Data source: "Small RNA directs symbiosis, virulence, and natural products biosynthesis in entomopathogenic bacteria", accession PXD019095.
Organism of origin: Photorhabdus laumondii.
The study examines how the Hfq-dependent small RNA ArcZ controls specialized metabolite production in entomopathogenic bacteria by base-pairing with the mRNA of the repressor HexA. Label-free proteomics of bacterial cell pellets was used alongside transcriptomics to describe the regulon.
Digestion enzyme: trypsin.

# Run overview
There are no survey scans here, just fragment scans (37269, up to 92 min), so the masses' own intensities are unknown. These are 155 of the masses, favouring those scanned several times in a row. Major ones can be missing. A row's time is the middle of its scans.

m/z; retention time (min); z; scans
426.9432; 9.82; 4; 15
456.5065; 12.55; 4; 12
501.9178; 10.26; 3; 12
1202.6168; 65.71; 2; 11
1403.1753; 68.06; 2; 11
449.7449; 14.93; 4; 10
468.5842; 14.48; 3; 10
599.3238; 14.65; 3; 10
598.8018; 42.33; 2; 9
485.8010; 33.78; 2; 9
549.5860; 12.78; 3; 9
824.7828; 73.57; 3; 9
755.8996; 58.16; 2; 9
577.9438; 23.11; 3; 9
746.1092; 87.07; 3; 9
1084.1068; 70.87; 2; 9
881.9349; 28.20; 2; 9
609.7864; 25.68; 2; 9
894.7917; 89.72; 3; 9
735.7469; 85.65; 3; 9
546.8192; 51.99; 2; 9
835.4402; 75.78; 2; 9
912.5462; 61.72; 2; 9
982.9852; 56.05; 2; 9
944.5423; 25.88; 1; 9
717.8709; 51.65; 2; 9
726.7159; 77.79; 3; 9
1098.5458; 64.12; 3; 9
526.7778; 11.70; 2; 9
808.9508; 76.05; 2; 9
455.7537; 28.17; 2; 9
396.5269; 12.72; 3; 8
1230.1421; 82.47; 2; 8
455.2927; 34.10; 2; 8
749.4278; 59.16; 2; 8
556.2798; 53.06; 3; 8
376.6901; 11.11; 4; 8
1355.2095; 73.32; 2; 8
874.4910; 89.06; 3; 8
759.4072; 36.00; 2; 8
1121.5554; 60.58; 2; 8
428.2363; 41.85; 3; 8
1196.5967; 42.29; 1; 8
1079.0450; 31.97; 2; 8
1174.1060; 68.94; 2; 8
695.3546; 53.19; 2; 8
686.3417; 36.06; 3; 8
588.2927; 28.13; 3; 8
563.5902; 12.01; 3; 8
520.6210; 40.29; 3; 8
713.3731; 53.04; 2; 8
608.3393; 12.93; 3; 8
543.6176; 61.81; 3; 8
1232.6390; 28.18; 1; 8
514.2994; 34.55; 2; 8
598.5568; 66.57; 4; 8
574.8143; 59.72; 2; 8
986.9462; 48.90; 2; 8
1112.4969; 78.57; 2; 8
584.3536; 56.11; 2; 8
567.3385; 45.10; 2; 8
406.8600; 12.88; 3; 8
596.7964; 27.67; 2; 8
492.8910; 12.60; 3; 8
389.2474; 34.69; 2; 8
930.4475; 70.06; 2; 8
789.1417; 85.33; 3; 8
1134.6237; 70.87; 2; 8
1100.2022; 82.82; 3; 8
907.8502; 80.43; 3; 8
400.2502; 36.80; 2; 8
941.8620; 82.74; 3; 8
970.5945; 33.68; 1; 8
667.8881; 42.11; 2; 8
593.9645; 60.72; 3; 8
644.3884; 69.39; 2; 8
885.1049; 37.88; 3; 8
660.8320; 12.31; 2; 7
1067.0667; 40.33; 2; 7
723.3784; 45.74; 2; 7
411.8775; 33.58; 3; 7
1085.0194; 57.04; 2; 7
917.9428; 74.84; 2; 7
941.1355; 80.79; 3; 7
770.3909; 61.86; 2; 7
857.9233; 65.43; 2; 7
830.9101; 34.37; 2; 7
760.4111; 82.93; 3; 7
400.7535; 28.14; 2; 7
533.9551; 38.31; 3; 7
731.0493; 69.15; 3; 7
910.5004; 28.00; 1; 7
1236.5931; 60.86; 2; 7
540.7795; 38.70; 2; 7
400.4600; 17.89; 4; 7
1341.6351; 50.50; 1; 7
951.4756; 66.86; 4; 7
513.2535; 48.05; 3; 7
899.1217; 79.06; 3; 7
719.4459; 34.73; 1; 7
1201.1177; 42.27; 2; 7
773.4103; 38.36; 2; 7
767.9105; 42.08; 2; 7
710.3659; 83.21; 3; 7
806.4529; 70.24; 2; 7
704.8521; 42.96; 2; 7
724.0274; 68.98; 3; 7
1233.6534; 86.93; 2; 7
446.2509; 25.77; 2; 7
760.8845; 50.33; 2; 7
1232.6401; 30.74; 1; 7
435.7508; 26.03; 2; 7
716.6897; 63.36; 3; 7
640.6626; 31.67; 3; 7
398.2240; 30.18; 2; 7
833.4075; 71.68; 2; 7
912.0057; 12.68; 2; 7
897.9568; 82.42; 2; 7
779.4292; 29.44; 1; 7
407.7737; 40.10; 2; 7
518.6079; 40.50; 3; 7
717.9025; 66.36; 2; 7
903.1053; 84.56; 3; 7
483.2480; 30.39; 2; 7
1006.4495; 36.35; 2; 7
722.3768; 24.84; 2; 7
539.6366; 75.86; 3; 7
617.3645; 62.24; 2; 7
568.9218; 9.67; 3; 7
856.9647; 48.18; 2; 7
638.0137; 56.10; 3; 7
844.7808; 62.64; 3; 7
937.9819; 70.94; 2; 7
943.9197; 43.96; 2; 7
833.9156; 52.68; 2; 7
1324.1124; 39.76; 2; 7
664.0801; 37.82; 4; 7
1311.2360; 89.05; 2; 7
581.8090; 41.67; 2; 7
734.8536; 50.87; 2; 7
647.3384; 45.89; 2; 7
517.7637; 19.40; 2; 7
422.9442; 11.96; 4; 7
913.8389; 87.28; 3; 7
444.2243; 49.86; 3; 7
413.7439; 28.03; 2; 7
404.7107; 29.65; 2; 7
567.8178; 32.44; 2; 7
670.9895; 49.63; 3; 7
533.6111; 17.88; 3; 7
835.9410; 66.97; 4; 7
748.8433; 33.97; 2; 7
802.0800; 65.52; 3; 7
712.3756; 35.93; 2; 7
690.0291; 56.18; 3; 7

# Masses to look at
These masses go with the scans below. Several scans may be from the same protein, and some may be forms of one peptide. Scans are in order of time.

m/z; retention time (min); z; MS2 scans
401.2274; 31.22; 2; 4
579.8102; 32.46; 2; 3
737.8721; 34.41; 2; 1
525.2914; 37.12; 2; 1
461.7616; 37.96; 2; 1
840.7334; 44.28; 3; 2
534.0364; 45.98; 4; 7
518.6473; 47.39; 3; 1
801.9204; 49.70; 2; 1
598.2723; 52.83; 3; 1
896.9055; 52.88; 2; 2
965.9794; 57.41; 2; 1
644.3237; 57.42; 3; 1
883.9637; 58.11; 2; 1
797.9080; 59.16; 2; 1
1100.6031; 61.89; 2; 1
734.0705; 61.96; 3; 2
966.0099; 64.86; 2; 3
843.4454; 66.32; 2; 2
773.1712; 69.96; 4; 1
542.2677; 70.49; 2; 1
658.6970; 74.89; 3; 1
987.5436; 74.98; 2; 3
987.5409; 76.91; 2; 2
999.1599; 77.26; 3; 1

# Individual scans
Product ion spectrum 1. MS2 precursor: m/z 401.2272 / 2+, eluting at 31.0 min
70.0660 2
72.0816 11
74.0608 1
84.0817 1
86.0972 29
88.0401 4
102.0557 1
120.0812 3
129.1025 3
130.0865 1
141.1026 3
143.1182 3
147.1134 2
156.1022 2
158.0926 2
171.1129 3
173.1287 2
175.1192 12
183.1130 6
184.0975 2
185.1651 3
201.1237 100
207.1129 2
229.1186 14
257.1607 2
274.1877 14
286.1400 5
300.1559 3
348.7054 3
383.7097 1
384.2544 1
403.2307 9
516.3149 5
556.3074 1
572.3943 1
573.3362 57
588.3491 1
Assignment: DLGLEVR (prob. 99%)
Peak annotations: 72.0816 = Imm-V; 86.0972 = Imm-L/I; 88.0401 = a1; 102.0557 = Imm-E; 143.1182 = internal LG-CO; 158.0926 = y1-NH3; 171.1129 = internal LG; 175.1192 = y1; 201.1237 = a2; 229.1186 = b2; 257.1607 = y2-NH3; 274.1877 = y2; 286.1400 = b3; 300.1559 = internal GLE; 403.2307 = y3; 516.3149 = y4; 556.3074 = y5-NH3; 573.3362 = y5

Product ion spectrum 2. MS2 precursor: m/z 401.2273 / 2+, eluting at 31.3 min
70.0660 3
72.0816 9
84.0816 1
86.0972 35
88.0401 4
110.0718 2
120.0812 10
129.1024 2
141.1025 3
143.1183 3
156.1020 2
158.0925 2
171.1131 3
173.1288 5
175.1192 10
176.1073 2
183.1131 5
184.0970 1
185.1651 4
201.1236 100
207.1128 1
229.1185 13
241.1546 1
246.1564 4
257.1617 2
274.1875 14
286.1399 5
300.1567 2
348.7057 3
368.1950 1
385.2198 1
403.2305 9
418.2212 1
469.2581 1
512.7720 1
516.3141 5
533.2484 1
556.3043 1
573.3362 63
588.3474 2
The same precursor as scan 1 and at about the same time. The peaks in common include that scan's b2, b3, y1, y2, y3, y4 and y5.
Assignment: DLGLEVR (prob. 99%)
Peak annotations: 72.0816 = Imm-V; 86.0972 = Imm-L/I; 88.0401 = a1; 143.1183 = internal LG-CO; 158.0925 = y1-NH3; 171.1131 = internal LG; 175.1192 = y1; 201.1236 = a2; 229.1185 = b2; 257.1617 = y2-NH3; 274.1875 = y2; 286.1399 = b3; 300.1567 = internal GLE; 385.2198 = y3-H2O; 403.2305 = y3; 516.3141 = y4; 556.3043 = y5-NH3; 573.3362 = y5

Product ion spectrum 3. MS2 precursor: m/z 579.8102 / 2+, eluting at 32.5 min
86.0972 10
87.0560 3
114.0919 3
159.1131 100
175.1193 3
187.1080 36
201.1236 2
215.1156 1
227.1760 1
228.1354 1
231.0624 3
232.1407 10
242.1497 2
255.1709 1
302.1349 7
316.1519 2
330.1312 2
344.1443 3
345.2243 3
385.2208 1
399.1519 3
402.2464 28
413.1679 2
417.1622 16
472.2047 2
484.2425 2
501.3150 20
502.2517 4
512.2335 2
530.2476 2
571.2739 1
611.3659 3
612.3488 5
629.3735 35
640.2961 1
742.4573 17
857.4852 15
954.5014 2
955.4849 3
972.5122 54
Assignment: SVDDIQVGIGR (prob. 99%)
Peak annotations: 86.0972 = Imm-L/I; 159.1131 = a2; 175.1193 = y1; 187.1080 = b2; 215.1156 = y2-NH3; 228.1354 = internal QV; 231.0624 = internal DD; 232.1407 = y2; 242.1497 = internal IQ; 302.1349 = b3; 330.1312 = internal VDD; 344.1443 = internal DDI; 345.2243 = y3; 385.2208 = y4-NH3; 399.1519 = b4-H2O; 402.2464 = y4; 417.1622 = b4; 472.2047 = internal DDIQ; 501.3150 = y5; 502.2517 = a5; 512.2335 = b5-H2O; 530.2476 = b5; 612.3488 = y6-NH3; 629.3735 = y6; 640.2961 = b6-H2O; 742.4573 = y7; 857.4852 = y8; 954.5014 = y9-H2O; 955.4849 = y9-NH3; 972.5122 = y9

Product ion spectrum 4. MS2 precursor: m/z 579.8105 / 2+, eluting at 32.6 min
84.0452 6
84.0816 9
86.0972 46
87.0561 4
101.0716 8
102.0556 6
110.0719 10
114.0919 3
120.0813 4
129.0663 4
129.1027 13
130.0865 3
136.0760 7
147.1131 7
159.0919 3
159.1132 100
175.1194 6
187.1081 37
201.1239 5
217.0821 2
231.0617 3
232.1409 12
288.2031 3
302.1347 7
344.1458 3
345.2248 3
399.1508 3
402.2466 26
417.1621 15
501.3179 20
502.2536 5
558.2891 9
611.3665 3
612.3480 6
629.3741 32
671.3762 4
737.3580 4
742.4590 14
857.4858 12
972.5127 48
Same precursor as scan 3 and at about the same time. Recurring here: that scan's y2, y3, y4, y5, y6, y7, y8 and y9.
Assignment: SVDDIQVGIGR (prob. 99%)
Peak annotations: 84.0452 = Imm-Q-NH3; 86.0972 = Imm-L/I; 101.0716 = Imm-Q; 159.1132 = a2; 175.1194 = y1; 187.1081 = b2; 231.0617 = internal DD; 232.1409 = y2; 302.1347 = b3; 344.1458 = internal DDI; 345.2248 = y3; 399.1508 = b4-H2O; 402.2466 = y4; 417.1621 = b4; 501.3179 = y5; 612.3480 = y6-NH3; 629.3741 = y6; 742.4590 = y7; 857.4858 = y8; 972.5127 = y9

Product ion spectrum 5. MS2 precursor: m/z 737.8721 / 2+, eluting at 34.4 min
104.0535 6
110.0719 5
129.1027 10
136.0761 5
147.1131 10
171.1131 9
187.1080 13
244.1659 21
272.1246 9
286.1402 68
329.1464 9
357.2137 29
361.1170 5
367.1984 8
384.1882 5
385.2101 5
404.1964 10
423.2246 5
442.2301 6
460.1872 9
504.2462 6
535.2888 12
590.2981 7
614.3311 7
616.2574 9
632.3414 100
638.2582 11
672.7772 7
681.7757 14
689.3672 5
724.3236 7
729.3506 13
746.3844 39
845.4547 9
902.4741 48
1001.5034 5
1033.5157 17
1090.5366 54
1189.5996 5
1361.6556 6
Assignment: IGDVGMGVNPPAGYK (prob. 99%)
Peak annotations: 104.0535 = Imm-M; 129.1027 = y1-H2O; 136.0761 = Imm-Y; 147.1131 = y1; 171.1131 = b2; 272.1246 = internal GDV; 286.1402 = b3; 329.1464 = internal GDVG; 357.2137 = a4; 367.1984 = y3; 385.2101 = b4; 442.2301 = b5; 535.2888 = y5; 632.3414 = y6; 746.3844 = y7; 845.4547 = y8; 902.4741 = y9; 1033.5157 = y10; 1090.5366 = y11; 1189.5996 = y12; 1361.6556 = y14

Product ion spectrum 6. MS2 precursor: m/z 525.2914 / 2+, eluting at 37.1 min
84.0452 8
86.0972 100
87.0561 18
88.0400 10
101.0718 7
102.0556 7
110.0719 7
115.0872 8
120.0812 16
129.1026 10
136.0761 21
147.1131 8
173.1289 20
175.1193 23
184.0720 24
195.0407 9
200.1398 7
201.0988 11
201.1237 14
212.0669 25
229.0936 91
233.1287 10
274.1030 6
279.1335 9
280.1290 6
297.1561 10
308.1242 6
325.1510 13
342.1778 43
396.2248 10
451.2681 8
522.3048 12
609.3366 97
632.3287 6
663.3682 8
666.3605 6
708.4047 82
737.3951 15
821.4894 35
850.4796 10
Assignment: NNLVSAYIR (prob. 99%)
Peak annotations: 86.0972 = Imm-L/I; 87.0561 = a1; 136.0761 = Imm-Y; 175.1193 = y1; 201.0988 = a2; 212.0669 = b2-NH3; 229.0936 = b2; 325.1510 = b3-NH3; 342.1778 = b3; 451.2681 = y3; 522.3048 = y4; 609.3366 = y5; 708.4047 = y6; 821.4894 = y7

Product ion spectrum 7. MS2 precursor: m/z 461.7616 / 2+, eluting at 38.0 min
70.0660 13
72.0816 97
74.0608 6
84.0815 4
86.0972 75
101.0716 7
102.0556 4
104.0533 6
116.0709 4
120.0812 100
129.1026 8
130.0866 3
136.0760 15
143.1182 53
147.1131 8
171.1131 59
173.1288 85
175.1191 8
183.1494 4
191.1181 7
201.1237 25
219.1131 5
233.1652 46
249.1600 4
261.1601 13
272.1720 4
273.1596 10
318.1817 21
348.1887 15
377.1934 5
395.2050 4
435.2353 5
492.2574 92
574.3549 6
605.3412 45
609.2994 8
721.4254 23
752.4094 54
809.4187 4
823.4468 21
Assignment: VAFIGYRP (prob. 99%)
Peak annotations: 70.0660 = Imm-P; 72.0816 = Imm-V; 86.0972 = Imm-L/I; 116.0709 = y1; 120.0812 = Imm-F; 136.0760 = Imm-Y; 143.1182 = a2; 171.1131 = b2; 191.1181 = internal AF-CO; 219.1131 = internal AF; 233.1652 = internal FI-CO; 261.1601 = internal FI; 272.1720 = y2; 318.1817 = b3; 377.1934 = internal GYR; 435.2353 = y3; 492.2574 = y4; 605.3412 = y5; 752.4094 = y6; 823.4468 = y7

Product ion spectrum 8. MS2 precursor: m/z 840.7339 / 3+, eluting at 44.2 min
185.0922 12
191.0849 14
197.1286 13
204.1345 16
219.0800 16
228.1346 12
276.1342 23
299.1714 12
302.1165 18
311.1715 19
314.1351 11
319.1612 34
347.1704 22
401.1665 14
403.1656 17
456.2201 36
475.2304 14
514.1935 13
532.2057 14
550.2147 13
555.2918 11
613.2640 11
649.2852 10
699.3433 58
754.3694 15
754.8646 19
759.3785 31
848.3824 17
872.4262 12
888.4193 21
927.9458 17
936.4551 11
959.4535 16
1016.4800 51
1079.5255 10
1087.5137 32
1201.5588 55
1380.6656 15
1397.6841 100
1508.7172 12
Assignment: none found

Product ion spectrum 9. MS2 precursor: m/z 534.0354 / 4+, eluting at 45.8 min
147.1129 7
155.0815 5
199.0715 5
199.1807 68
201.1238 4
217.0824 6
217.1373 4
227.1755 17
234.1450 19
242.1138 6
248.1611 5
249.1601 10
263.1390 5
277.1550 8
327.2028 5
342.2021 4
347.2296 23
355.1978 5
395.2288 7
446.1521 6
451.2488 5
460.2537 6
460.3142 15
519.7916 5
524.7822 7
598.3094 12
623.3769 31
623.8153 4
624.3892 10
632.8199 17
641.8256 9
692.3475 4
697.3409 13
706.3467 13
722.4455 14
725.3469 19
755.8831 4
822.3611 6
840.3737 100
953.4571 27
Assignment: no reliable match

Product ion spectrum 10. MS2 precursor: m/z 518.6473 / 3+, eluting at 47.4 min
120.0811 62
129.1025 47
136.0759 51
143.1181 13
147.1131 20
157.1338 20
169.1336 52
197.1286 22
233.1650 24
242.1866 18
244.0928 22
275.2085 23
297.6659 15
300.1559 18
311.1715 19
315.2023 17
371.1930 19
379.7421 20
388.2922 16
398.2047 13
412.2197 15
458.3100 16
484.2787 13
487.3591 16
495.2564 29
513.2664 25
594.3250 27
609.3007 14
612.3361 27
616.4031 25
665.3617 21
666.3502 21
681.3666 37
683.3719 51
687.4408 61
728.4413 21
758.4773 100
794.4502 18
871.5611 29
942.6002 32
Assignment: unknown

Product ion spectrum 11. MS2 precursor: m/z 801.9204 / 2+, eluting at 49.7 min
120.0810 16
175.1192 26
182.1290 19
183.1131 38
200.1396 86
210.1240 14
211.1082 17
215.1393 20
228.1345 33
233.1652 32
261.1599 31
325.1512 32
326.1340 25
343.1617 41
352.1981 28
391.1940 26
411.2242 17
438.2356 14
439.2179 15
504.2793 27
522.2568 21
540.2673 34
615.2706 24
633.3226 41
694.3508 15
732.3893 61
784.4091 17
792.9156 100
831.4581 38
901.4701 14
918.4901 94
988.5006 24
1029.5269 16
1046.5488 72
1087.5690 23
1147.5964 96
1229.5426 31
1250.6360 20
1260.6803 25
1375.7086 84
Assignment: QVDLTQSVVELSER (prob. 99%)
Peak annotations: 175.1192 = y1; 200.1396 = a2; 210.1240 = b2-H2O; 211.1082 = b2-NH3; 215.1393 = internal LT; 228.1345 = b2; 325.1512 = b3-H2O; 326.1340 = b3-NH3; 343.1617 = b3; 391.1940 = y3; 438.2356 = b4-H2O; 439.2179 = b4-NH3; 504.2793 = y4; 540.2673 = b5-NH3; 633.3226 = y5; 732.3893 = y6; 792.9156 = p-H2O^2; 831.4581 = y7; 901.4701 = y8-NH3; 918.4901 = y8; 1029.5269 = y9-NH3; 1046.5488 = y9; 1147.5964 = y10; 1260.6803 = y11; 1375.7086 = y12

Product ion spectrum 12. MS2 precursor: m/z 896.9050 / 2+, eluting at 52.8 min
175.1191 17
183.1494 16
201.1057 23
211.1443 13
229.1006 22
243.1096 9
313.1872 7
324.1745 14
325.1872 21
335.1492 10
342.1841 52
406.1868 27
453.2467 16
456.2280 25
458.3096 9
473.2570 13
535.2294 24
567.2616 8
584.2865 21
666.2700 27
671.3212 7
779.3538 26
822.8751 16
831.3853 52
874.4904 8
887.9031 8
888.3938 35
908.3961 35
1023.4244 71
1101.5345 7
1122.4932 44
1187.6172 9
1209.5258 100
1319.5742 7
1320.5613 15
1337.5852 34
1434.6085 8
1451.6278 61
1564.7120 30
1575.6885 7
Assignment: MPLNQSVDELMEAC(+57.02)R (prob. 99%)
Peak annotations: 175.1191 = y1; 183.1494 = internal PL-CO; 201.1057 = a2; 211.1443 = internal PL; 229.1006 = b2; 243.1096 = internal NQ; 324.1745 = b3-H2O; 325.1872 = internal PLN; 335.1492 = y2; 342.1841 = b3; 406.1868 = y3; 453.2467 = internal PLNQ; 456.2280 = b4; 535.2294 = y4; 567.2616 = b5-NH3; 584.2865 = b5; 666.2700 = y5; 671.3212 = b6; 779.3538 = y6; 822.8751 = y14-NH3^2; 831.3853 = y14^2; 887.9031 = p-H2O^2; 888.3938 = p-NH3^2; 908.3961 = y7; 1023.4244 = y8; 1122.4932 = y9; 1209.5258 = y10; 1319.5742 = y11-H2O; 1320.5613 = y11-NH3; 1337.5852 = y11; 1434.6085 = y12-NH3; 1451.6278 = y12; 1564.7120 = y13

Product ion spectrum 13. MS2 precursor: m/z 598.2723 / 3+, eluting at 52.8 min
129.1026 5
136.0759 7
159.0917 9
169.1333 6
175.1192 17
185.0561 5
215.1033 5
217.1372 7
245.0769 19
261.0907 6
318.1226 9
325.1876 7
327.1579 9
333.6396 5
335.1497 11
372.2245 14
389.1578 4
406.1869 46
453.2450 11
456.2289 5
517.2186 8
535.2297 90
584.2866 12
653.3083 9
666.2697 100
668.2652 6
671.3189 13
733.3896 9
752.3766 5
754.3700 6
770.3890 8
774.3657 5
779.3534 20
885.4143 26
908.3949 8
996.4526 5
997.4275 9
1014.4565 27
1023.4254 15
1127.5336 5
The same neutral mass as scan 12, at another charge and at about the same time. Recurring here: scan 12's y1, y2, y3, y4, y5, y6, y7 and y8.
Assignment: MPLNQSVDELMEAC(+57.02)R (prob. 95%)
Peak annotations: 175.1192 = y1; 215.1033 = internal VD; 245.0769 = internal DE; 261.0907 = internal ME; 318.1226 = y2-NH3; 325.1876 = internal PLN; 333.6396 = y5^2; 335.1497 = y2; 389.1578 = y3-NH3; 406.1869 = y3; 453.2450 = internal PLNQ; 456.2289 = b4; 517.2186 = y4-H2O; 535.2297 = y4; 584.2866 = b5; 653.3083 = b6-H2O; 666.2697 = y5; 671.3189 = b6; 752.3766 = b7-H2O; 770.3890 = b7; 779.3534 = y6; 885.4143 = b8; 908.3949 = y7; 996.4526 = b9-H2O; 997.4275 = b9-NH3; 1014.4565 = b9; 1023.4254 = y8; 1127.5336 = b10

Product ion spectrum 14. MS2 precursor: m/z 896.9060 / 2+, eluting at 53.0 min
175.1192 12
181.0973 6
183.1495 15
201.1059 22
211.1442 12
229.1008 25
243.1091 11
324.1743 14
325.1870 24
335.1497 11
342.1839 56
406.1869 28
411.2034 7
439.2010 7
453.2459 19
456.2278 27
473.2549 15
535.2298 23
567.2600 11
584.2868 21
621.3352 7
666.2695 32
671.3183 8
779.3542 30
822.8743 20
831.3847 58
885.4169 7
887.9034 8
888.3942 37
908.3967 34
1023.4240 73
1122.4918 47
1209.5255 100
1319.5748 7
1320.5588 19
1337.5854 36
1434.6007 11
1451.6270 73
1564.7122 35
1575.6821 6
Same precursor as scan 12 and at about the same time. Recurring here: scan 12's y7, y8, y9, y10, y11, y12, y13 and y14^2.
Assignment: MPLNQSVDELMEAC(+57.02)R (prob. 99%)
Peak annotations: 175.1192 = y1; 183.1495 = internal PL-CO; 201.1059 = a2; 211.1442 = internal PL; 229.1008 = b2; 243.1091 = internal NQ; 324.1743 = b3-H2O; 325.1870 = internal PLN; 335.1497 = y2; 342.1839 = b3; 406.1869 = y3; 439.2010 = b4-NH3; 453.2459 = internal PLNQ; 456.2278 = b4; 535.2298 = y4; 567.2600 = b5-NH3; 584.2868 = b5; 666.2695 = y5; 671.3183 = b6; 779.3542 = y6; 822.8743 = y14-NH3^2; 831.3847 = y14^2; 885.4169 = b8; 887.9034 = p-H2O^2; 888.3942 = p-NH3^2; 908.3967 = y7; 1023.4240 = y8; 1122.4918 = y9; 1209.5255 = y10; 1319.5748 = y11-H2O; 1320.5588 = y11-NH3; 1337.5854 = y11; 1434.6007 = y12-NH3; 1451.6270 = y12; 1564.7122 = y13

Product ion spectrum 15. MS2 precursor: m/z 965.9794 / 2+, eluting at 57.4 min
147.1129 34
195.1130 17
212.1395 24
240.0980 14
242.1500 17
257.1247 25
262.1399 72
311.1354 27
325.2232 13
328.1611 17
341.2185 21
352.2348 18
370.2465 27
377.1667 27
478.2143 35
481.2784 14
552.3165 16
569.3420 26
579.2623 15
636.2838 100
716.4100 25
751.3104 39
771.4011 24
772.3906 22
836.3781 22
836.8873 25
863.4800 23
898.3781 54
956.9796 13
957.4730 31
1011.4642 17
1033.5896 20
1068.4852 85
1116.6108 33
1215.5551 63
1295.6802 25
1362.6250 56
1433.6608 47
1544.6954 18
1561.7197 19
Assignment: KIQQAFFGLFDGTTDDK (prob. 99%)
Peak annotations: 147.1129 = y1; 242.1500 = internal IQ; 257.1247 = internal QQ; 262.1399 = y2; 328.1611 = internal QQA; 352.2348 = b3-H2O; 370.2465 = b3; 377.1667 = y3; 478.2143 = y4; 481.2784 = b4-NH3; 552.3165 = b5-NH3; 569.3420 = b5; 579.2623 = y5; 636.2838 = y6; 716.4100 = b6; 751.3104 = y7; 836.8873 = y15-NH3^2; 863.4800 = b7; 898.3781 = y8; 956.9796 = p-H2O^2; 957.4730 = p-NH3^2; 1011.4642 = y9; 1033.5896 = b9; 1068.4852 = y10; 1215.5551 = y11; 1295.6802 = b11; 1362.6250 = y12; 1433.6608 = y13; 1544.6954 = y14-NH3; 1561.7197 = y14

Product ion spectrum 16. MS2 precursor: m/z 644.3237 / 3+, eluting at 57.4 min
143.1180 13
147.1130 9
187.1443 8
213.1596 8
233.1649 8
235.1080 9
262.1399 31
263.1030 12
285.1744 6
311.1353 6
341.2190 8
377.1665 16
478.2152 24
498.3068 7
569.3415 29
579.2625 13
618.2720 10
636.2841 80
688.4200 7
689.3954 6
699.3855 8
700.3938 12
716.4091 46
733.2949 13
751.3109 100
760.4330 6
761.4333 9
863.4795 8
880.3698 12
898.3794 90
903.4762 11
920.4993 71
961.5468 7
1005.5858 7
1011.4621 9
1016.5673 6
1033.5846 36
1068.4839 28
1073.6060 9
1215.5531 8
The same neutral mass as scan 15, at another charge and at about the same time. Shared peaks include scan 15's y4, y5, y6, y7, y8, y9, y10 and y11.
Assignment: KIQQAFFGLFDGTTDDK (prob. 99%)
Peak annotations: 147.1130 = y1; 235.1080 = internal FD-CO; 262.1399 = y2; 263.1030 = internal FD; 285.1744 = b5^2; 377.1665 = y3; 478.2152 = y4; 498.3068 = b4; 569.3415 = b5; 579.2625 = y5; 618.2720 = y6-H2O; 636.2841 = y6; 688.4200 = a6; 699.3855 = b6-NH3; 716.4091 = b6; 733.2949 = y7-H2O; 751.3109 = y7; 863.4795 = b7; 880.3698 = y8-H2O; 898.3794 = y8; 903.4762 = b8-NH3; 920.4993 = b8; 1005.5858 = a9; 1011.4621 = y9; 1033.5846 = b9; 1068.4839 = y10; 1215.5531 = y11

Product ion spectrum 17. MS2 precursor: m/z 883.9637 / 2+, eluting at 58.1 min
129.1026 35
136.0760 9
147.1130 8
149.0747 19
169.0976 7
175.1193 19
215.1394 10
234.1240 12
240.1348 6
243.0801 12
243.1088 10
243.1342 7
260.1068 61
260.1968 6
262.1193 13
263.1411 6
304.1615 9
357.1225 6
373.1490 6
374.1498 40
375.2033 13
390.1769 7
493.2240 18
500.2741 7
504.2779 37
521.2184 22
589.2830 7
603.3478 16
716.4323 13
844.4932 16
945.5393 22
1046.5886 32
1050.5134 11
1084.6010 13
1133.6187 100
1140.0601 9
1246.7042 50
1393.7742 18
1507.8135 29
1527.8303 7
Assignment: MQNFLSTTQLVSIER (prob. 99%)
Peak annotations: 175.1193 = y1; 215.1394 = internal IE-CO; 234.1240 = internal NF-CO; 243.0801 = b2-NH3; 243.1088 = internal QN; 243.1342 = internal IE; 260.1068 = b2; 262.1193 = internal NF; 304.1615 = y2; 357.1225 = b3-NH3; 374.1498 = b3; 375.2033 = internal NFL; 390.1769 = internal QNF; 493.2240 = a4; 504.2779 = y4; 521.2184 = b4; 603.3478 = y5; 716.4323 = y6; 844.4932 = y7; 945.5393 = y8; 1046.5886 = y9; 1133.6187 = y10; 1246.7042 = y11; 1393.7742 = y12; 1507.8135 = y13

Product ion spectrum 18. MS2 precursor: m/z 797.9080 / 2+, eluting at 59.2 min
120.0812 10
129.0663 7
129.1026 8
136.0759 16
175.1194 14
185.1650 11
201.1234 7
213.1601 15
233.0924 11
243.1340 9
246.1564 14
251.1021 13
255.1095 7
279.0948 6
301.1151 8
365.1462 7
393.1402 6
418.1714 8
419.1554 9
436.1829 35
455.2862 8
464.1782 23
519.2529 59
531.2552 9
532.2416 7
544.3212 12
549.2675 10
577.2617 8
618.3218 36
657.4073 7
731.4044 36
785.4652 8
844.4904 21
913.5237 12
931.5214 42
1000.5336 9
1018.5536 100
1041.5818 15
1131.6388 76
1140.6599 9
Assignment: AGGN(+0.98)YLSSLLVGSEAR (prob. 95%)
Peak annotations: 129.0663 = b2; 136.0759 = Imm-Y; 175.1194 = y1; 185.1650 = internal LV-CO; 201.1234 = internal LS; 213.1601 = internal LV; 246.1564 = y2; 251.1021 = internal N(+0.98)Y-CO; 279.0948 = internal N(+0.98)Y; 301.1151 = b4; 393.1402 = internal GGN(+0.98)Y; 436.1829 = a5; 464.1782 = b5; 519.2529 = y5; 549.2675 = a6; 577.2617 = b6; 618.3218 = y6; 731.4044 = y7; 844.4904 = y8; 931.5214 = y9; 1018.5536 = y10; 1131.6388 = y11

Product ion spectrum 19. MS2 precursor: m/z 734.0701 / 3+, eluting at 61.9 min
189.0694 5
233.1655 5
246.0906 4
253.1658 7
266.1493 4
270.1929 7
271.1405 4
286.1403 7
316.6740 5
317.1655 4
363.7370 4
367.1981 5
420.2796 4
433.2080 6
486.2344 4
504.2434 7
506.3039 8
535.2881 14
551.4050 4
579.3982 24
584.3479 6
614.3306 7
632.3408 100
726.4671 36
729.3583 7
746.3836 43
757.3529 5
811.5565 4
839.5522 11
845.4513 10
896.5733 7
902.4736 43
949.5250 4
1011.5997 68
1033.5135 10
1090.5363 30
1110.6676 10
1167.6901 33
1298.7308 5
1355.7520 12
Relative to scan 5, this peptide measures about 725.46 Da heavier. The peaks in common include scan 5's y3, y5, y6, y7, y8, y9, y10 and y11. Moved by the same mass: scan 5's b2 to 896.5733 (b8 here), b3 to 1011.5997 (b9 here), b4 to 1110.6676 (b10 here), b5 to 1167.6901 (b11 here).
Assignment: IRPLVFIGDVGMGVNPPAGYK (prob. 99%)
Peak annotations: 189.0694 = internal GM; 246.0906 = internal GMG; 253.1658 = b2-NH3; 266.1493 = internal PPA; 270.1929 = b2; 271.1405 = internal GVN; 286.1403 = internal IGD; 316.6740 = y6^2; 363.7370 = b6^2; 367.1981 = y3; 420.2796 = b7^2; 433.2080 = internal FIGD; 486.2344 = internal PPAGY; 506.3039 = b9^2; 535.2881 = y5; 551.4050 = a5; 579.3982 = b5; 584.3479 = b11^2; 632.3408 = y6; 726.4671 = b6; 729.3583 = y7-NH3; 746.3836 = y7; 811.5565 = a7; 839.5522 = b7; 845.4513 = y8; 896.5733 = b8; 902.4736 = y9; 1011.5997 = b9; 1033.5135 = y10; 1090.5363 = y11; 1110.6676 = b10; 1167.6901 = b11; 1298.7308 = b12; 1355.7520 = b13

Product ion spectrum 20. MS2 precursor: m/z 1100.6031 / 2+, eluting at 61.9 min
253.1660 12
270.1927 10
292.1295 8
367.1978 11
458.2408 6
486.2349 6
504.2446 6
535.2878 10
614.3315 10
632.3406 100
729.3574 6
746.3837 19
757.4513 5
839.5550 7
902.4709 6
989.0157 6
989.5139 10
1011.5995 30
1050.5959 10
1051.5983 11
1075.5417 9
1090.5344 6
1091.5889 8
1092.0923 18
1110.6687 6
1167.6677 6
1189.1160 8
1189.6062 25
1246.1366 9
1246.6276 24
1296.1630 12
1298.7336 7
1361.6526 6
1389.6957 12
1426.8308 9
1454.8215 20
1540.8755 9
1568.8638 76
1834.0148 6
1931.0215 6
The same neutral mass as scan 19, in a different charge state and at about the same time. Shared peaks include scan 19's b10, b12, y3, y5, y6, y7, y9 and y11.
Assignment: IRPLVFIGDVGMGVNPPAGYK (prob. 99%)
Peak annotations: 253.1660 = b2-NH3; 270.1927 = b2; 292.1295 = internal AGY; 367.1978 = y3; 486.2349 = internal PPAGY; 535.2878 = y5; 632.3406 = y6; 729.3574 = y7-NH3; 746.3837 = y7; 839.5550 = b7; 902.4709 = y9; 1011.5995 = b9; 1090.5344 = y11; 1091.5889 = p-H2O^2; 1092.0923 = p-NH3^2; 1110.6687 = b10; 1189.6062 = y12; 1298.7336 = b12; 1361.6526 = y14; 1426.8308 = a14; 1454.8215 = b14; 1540.8755 = a15; 1568.8638 = b15; 1834.0148 = b18; 1931.0215 = y19

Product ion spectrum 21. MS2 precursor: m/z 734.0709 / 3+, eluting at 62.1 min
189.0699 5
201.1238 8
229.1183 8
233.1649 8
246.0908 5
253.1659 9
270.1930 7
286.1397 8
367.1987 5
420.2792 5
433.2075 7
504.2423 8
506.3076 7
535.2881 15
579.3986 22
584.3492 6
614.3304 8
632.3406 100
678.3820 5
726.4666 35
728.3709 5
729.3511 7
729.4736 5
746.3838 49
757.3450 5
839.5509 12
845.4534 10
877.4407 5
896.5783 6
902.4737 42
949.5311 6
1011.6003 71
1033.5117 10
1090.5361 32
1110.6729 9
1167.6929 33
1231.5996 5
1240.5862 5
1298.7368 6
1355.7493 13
The same neutral mass as scan 20, in a different charge state and at about the same time. Recurring here: scan 20's b10, b12, y3, y5, y6, y7, y9 and y11.
Assignment: IRPLVFIGDVGMGVNPPAGYK (prob. 99%)
Peak annotations: 189.0699 = internal GM; 246.0908 = internal GMG; 253.1659 = b2-NH3; 270.1930 = b2; 286.1397 = internal IGD; 367.1987 = y3; 420.2792 = b7^2; 433.2075 = internal FIGD; 506.3076 = b9^2; 535.2881 = y5; 579.3986 = b5; 584.3492 = b11^2; 632.3406 = y6; 678.3820 = b13^2; 726.4666 = b6; 729.3511 = y7-NH3; 746.3838 = y7; 839.5509 = b7; 845.4534 = y8; 896.5783 = b8; 902.4737 = y9; 1011.6003 = b9; 1033.5117 = y10; 1090.5361 = y11; 1110.6729 = b10; 1167.6929 = b11; 1298.7368 = b12; 1355.7493 = b13

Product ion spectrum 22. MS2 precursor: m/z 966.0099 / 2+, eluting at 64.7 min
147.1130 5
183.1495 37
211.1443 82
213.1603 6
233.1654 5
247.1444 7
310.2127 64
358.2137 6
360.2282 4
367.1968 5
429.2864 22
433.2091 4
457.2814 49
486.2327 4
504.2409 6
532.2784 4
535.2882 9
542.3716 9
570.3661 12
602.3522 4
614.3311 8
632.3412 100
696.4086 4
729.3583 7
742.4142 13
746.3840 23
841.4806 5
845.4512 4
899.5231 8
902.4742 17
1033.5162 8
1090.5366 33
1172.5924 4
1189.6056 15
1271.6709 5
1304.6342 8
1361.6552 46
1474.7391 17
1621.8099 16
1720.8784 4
Compared with scan 19, this peptide measures about 269.18 Da lighter. Recurring here: that scan's y3, y5, y6, y7, y8, y9, y10 and y11. Moved by the same mass: that scan's b5 to 310.2127 (b3 here), b6 to 457.2814 (b4 here), b7 to 570.3661 (b5 here), b9 to 742.4142 (b7 here), b10 to 841.4806 (b8 here).
Assignment: PLVFIGDVGMGVNPPAGYK (prob. 99%)
Peak annotations: 147.1130 = y1; 183.1495 = a2; 211.1443 = b2; 213.1603 = internal LV; 247.1444 = internal VF; 310.2127 = b3; 360.2282 = internal LVF; 367.1968 = y3; 429.2864 = a4; 433.2091 = internal FIGD; 457.2814 = b4; 486.2327 = internal PPAGY; 535.2882 = y5; 542.3716 = a5; 570.3661 = b5; 632.3412 = y6; 729.3583 = y7-NH3; 742.4142 = b7; 746.3840 = y7; 841.4806 = b8; 845.4512 = y8; 902.4742 = y9; 1033.5162 = y10; 1090.5366 = y11; 1189.6056 = y12; 1304.6342 = y13; 1361.6552 = y14; 1474.7391 = y15; 1720.8784 = y17

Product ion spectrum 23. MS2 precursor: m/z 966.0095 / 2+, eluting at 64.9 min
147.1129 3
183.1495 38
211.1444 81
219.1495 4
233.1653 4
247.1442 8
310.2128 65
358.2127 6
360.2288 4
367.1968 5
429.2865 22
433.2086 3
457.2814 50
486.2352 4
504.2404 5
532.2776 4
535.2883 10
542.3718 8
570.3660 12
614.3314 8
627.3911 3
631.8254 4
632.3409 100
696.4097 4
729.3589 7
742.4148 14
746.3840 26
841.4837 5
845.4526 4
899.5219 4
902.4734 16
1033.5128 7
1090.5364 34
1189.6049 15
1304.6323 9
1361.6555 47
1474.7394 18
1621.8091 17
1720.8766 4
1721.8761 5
Same precursor as scan 22 and at about the same time. The peaks in common include scan 22's y9, y10, y11, y12, y13, y14, y15 and y17.
Assignment: PLVFIGDVGMGVNPPAGYK (prob. 99%)
Peak annotations: 147.1129 = y1; 183.1495 = a2; 211.1444 = b2; 219.1495 = internal VF-CO; 247.1442 = internal VF; 310.2128 = b3; 360.2288 = internal LVF; 367.1968 = y3; 429.2865 = a4; 433.2086 = internal FIGD; 457.2814 = b4; 486.2352 = internal PPAGY; 535.2883 = y5; 542.3718 = a5; 570.3660 = b5; 627.3911 = b6; 632.3409 = y6; 729.3589 = y7-NH3; 742.4148 = b7; 746.3840 = y7; 841.4837 = b8; 845.4526 = y8; 902.4734 = y9; 1033.5128 = y10; 1090.5364 = y11; 1189.6049 = y12; 1304.6323 = y13; 1361.6555 = y14; 1474.7394 = y15; 1720.8766 = y17; 1721.8761 = y17 iso1

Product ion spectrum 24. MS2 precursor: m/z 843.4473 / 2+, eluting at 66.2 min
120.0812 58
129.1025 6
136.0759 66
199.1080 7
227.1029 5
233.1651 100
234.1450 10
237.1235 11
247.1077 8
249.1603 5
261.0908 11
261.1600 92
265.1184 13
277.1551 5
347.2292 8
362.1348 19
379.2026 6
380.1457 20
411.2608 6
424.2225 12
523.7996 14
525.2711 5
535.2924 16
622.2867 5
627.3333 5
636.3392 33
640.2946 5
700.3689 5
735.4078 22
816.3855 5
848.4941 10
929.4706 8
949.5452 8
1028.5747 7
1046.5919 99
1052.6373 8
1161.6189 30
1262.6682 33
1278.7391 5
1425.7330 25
Assignment: FLYTDPTLVTGMLSK (prob. 99%)
Peak annotations: 120.0812 = Imm-F; 129.1025 = y1-H2O; 136.0759 = Imm-Y; 199.1080 = internal PT; 233.1651 = a2; 234.1450 = y2; 237.1235 = internal YT-CO; 247.1077 = internal YT-H2O; 249.1603 = internal LY-CO; 261.1600 = b2; 265.1184 = internal YT; 277.1551 = internal LY; 347.2292 = y3; 362.1348 = internal YTD-H2O; 380.1457 = internal YTD; 411.2608 = internal PTLV; 424.2225 = b3; 523.7996 = y10^2; 525.2711 = b4; 535.2924 = y5; 622.2867 = b5-H2O; 636.3392 = y6; 640.2946 = b5; 735.4078 = y7; 848.4941 = y8; 949.5452 = y9; 1028.5747 = y10-H2O; 1046.5919 = y10; 1161.6189 = y11; 1262.6682 = y12; 1425.7330 = y13

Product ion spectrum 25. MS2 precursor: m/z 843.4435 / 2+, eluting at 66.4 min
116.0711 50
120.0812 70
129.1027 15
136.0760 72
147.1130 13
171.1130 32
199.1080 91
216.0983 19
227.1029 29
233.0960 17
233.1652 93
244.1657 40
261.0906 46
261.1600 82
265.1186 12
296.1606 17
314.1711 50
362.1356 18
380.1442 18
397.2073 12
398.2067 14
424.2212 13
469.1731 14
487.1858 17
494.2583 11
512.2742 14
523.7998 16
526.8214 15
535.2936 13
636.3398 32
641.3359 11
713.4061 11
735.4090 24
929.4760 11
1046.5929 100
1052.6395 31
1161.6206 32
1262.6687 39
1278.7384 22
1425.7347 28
The same precursor as scan 24 and at about the same time. The peaks in common include scan 24's y5, y6, y7, y10, y10^2, y11, y12 and y13.
Assignment: FLYTDPTLVTGMLSK (prob. 99%)
Peak annotations: 120.0812 = Imm-F; 129.1027 = y1-H2O; 136.0760 = Imm-Y; 147.1130 = y1; 171.1130 = internal PT-CO; 199.1080 = internal PT; 233.1652 = a2; 261.1600 = b2; 265.1186 = internal YT; 362.1356 = internal YTD-H2O; 380.1442 = internal YTD; 424.2212 = b3; 523.7998 = y10^2; 535.2936 = y5; 636.3398 = y6; 735.4090 = y7; 1046.5929 = y10; 1161.6206 = y11; 1262.6687 = y12; 1425.7347 = y13

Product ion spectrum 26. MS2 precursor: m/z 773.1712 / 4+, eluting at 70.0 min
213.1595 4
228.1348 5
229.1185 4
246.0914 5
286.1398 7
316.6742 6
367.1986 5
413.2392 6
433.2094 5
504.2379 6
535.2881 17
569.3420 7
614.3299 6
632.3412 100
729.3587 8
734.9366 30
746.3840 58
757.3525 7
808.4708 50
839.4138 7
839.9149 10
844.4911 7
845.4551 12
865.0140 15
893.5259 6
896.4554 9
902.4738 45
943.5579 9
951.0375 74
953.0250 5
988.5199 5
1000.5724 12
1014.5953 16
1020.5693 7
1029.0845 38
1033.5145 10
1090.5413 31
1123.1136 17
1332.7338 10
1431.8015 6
Compared with scan 20, the neutral mass is about 889.46 Da heavier. The peaks in common include that scan's y3, y5, y6, y7, y9 and y11.
Assignment: KNNLVSAYIRPLVFIGDVGMGVNPPAGYK (prob. 99%)
Peak annotations: 213.1595 = internal LV; 228.1348 = internal NL; 246.0914 = internal GMG; 286.1398 = internal IGD; 316.6742 = y6^2; 367.1986 = y3; 433.2094 = internal FIGD; 535.2881 = y5; 569.3420 = b5; 632.3412 = y6; 729.3587 = y7-NH3; 734.9366 = b13^2; 746.3840 = y7; 808.4708 = b14^2; 845.4551 = y8; 865.0140 = b15^2; 893.5259 = b16^2; 902.4738 = y9; 951.0375 = b17^2; 1000.5724 = b18^2; 1020.5693 = b19-NH3^2; 1029.0845 = b19^2; 1033.5145 = y10; 1090.5413 = y11; 1123.1136 = b21^2

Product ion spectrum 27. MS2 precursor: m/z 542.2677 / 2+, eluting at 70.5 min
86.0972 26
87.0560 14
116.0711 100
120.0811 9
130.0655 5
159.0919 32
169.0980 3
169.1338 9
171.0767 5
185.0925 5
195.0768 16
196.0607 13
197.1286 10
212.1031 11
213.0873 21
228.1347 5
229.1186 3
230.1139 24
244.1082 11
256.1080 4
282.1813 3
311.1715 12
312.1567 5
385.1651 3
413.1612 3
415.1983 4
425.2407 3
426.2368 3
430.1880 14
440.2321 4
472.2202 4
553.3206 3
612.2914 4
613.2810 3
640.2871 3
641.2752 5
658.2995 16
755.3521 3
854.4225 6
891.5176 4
Assignment: WGWLDPVNP (prob. 99%)
Peak annotations: 86.0972 = Imm-L/I; 87.0560 = Imm-N; 116.0711 = y1; 159.0919 = Imm-W; 169.1338 = internal PV-CO; 197.1286 = internal PV; 212.1031 = y2-H2O; 213.0873 = y2-NH3; 229.1186 = internal LD; 230.1139 = y2; 244.1082 = b2; 311.1715 = y3-H2O; 312.1567 = y3-NH3; 415.1983 = internal WLD; 425.2407 = internal LDPV; 426.2368 = y4; 430.1880 = b3; 472.2202 = internal GWLD; 640.2871 = b5-H2O; 658.2995 = b5; 755.3521 = b6; 854.4225 = b7

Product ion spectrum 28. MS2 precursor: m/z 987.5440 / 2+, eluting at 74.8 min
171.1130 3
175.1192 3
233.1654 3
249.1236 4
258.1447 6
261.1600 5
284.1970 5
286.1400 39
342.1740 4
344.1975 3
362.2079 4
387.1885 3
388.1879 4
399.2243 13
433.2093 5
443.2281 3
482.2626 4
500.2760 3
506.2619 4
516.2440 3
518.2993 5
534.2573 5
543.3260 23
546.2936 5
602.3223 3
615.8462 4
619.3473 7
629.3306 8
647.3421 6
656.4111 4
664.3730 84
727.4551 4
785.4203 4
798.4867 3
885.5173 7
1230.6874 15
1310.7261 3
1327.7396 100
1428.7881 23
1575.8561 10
Assignment: DGILFTPPFTSAALPGITR (prob. 99%)
Peak annotations: 171.1130 = internal GI; 175.1192 = y1; 233.1654 = internal LF-CO; 249.1236 = internal FT; 258.1447 = a3; 261.1600 = internal LF; 284.1970 = internal GIL; 286.1400 = b3; 344.1975 = internal LFT-H2O; 362.2079 = internal LFT; 399.2243 = b4; 433.2093 = internal PFTS; 443.2281 = internal FTPP; 518.2993 = a5; 543.3260 = y5; 546.2936 = b5; 615.8462 = y12^2; 619.3473 = a6; 629.3306 = b6-H2O; 647.3421 = b6; 656.4111 = y6; 664.3730 = y13^2; 798.4867 = y8; 885.5173 = y9; 1230.6874 = y12; 1327.7396 = y13; 1428.7881 = y14; 1575.8561 = y15

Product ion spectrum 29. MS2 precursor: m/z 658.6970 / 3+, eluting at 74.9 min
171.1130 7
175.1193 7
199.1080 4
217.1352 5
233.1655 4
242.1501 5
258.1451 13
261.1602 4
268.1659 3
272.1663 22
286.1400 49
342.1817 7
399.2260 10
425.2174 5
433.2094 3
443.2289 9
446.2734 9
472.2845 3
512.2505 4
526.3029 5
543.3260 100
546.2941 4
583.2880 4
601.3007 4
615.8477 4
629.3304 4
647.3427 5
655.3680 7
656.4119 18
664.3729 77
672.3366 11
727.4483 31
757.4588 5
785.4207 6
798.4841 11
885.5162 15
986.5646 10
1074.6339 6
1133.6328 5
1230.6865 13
Same neutral mass as scan 28, in a different charge state and at about the same time. Recurring here: that scan's y1, y5, y6, y8, y9, y12, y12^2 and y13^2.
Assignment: DGILFTPPFTSAALPGITR (prob. 99%)
Peak annotations: 171.1130 = internal GI; 175.1193 = y1; 199.1080 = internal TP; 233.1655 = internal LF-CO; 258.1451 = a3; 261.1602 = internal LF; 268.1659 = internal LPG; 272.1663 = y5^2; 286.1400 = b3; 342.1817 = internal PPF; 399.2260 = b4; 433.2094 = internal PFTS; 443.2289 = internal FTPP; 446.2734 = y4; 526.3029 = y5-NH3; 543.3260 = y5; 546.2941 = b5; 601.3007 = internal PPFTSA; 615.8477 = y12^2; 629.3304 = b6-H2O; 647.3427 = b6; 655.3680 = y13-H2O^2; 656.4119 = y6; 664.3729 = y13^2; 727.4483 = y7; 798.4841 = y8; 885.5162 = y9; 986.5646 = y10; 1133.6328 = y11; 1230.6865 = y12

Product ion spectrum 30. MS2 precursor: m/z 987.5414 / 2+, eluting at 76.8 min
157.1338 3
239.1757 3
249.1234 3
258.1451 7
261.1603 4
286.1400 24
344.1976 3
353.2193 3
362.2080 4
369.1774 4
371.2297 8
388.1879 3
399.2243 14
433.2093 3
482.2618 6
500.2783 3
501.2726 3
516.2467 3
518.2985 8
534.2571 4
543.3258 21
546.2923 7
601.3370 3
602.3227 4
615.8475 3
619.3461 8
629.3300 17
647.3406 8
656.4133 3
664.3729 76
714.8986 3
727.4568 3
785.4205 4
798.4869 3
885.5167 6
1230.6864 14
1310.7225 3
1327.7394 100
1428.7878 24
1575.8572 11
The same neutral mass as scan 29, in a different charge state, but 2 min later. Shared peaks include scan 29's b6, y5, y6, y8, y9, y12, y12^2 and y13^2.
Assignment: DGILFTPPFTSAALPGITR (prob. 99%)
Peak annotations: 249.1234 = internal FT; 258.1451 = a3; 261.1603 = internal LF; 286.1400 = b3; 344.1976 = internal LFT-H2O; 353.2193 = internal AALP; 362.2080 = internal LFT; 371.2297 = a4; 399.2243 = b4; 433.2093 = internal PFTS; 518.2985 = a5; 543.3258 = y5; 546.2923 = b5; 615.8475 = y12^2; 619.3461 = a6; 629.3300 = b6-H2O; 647.3406 = b6; 656.4133 = y6; 664.3729 = y13^2; 714.8986 = y14^2; 798.4869 = y8; 885.5167 = y9; 1230.6864 = y12; 1310.7225 = y13-NH3; 1327.7394 = y13; 1428.7878 = y14; 1575.8572 = y15

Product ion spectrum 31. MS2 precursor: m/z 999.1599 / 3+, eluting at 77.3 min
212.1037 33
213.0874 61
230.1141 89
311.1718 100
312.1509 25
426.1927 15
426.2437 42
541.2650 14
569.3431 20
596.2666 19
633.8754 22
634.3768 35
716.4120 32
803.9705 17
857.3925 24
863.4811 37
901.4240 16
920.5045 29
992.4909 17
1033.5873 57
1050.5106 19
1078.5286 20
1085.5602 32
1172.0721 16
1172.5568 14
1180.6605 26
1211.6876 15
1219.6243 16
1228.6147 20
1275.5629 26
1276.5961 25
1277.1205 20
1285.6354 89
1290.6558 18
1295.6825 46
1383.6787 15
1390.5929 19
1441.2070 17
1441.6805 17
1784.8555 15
Relative to scan 16, this peptide measures about 1064.51 Da heavier. The peaks in common include that scan's b5, b6, b7, b8 and b9. Shifted by that mass: that scan's y3 to 1441.6805 (y12 here).
Assignment: KIQQAFFGLFDGTTDDKWGWLDPVNP (prob. 99%)
Peak annotations: 212.1037 = y2-H2O; 213.0874 = y2-NH3; 230.1141 = y2; 311.1718 = y3-H2O; 541.2650 = y5; 569.3431 = b5; 716.4120 = b6; 863.4811 = b7; 920.5045 = b8; 1033.5873 = b9; 1078.5286 = b19^2; 1180.6605 = b10; 1277.1205 = b22-NH3^2; 1285.6354 = b22^2; 1295.6825 = b11; 1383.6787 = b24^2; 1441.6805 = y12; 1784.8555 = b16

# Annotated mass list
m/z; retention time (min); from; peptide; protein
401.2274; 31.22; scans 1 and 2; DLGLEVR; ilvE
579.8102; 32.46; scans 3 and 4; SVDDIQVGIGR; ilvE
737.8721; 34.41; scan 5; IGDVGMGVNPPAGYK; ilvE
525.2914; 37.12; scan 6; NNLVSAYIR; ilvE
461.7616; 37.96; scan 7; VAFIGYRP; Methyltransferase domain-containing protein (A0A6L9JUS2)
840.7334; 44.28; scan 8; unassigned; -
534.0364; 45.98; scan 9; unassigned; -
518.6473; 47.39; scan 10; unassigned; -
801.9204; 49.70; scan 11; QVDLTQSVVELSER; Methyltransferase domain-containing protein (A0A6L9JUS2)
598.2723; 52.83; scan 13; MPLNQSVDELMEAC(+57.02)R; ilvE
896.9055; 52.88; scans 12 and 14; MPLNQSVDELMEAC(+57.02)R; ilvE
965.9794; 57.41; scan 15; KIQQAFFGLFDGTTDDK; ilvE
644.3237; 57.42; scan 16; KIQQAFFGLFDGTTDDK; ilvE
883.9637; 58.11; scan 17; MQNFLSTTQLVSIER; Methyltransferase domain-containing protein (A0A6L9JUS2)
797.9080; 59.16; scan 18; AGGN(+0.98)YLSSLLVGSEAR; ilvE
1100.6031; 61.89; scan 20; IRPLVFIGDVGMGVNPPAGYK; ilvE
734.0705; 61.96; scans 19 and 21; IRPLVFIGDVGMGVNPPAGYK; ilvE
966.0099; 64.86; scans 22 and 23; PLVFIGDVGMGVNPPAGYK; ilvE
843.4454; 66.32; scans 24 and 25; FLYTDPTLVTGMLSK; Methyltransferase domain-containing protein (A0A6L9JUS2)
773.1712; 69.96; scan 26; KNNLVSAYIRPLVFIGDVGMGVNPPAGYK; ilvE
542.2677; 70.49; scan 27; WGWLDPVNP; ilvE
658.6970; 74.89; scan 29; DGILFTPPFTSAALPGITR; ilvE
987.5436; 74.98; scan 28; DGILFTPPFTSAALPGITR; ilvE
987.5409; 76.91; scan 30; DGILFTPPFTSAALPGITR; ilvE
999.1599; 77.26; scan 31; KIQQAFFGLFDGTTDDKWGWLDPVNP; ilvE

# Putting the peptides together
- Scans 1, 2, 3, 4, 5, 6, 12, 13, 14, 15, 16, 18, 19, 20, 21, 22, 23, 26, 27, 28, 29, 30 and 31: 13 peptides of Branched-chain-amino-acid aminotransferase (ilvE, A0A6L9JM50). These scans cover residues 69-83, 88-116, 160-175, 204-222, 231-237, 266-276 and 283-308 of its 308 residues.
- Scans 7, 11, 17, 24 and 25: 4 peptides of Methyltransferase domain-containing protein (GPY51_22300, A0A6L9JUS2). These scans cover residues 163-177, 211-224, 248-262 and 267-274 of its 274 residues.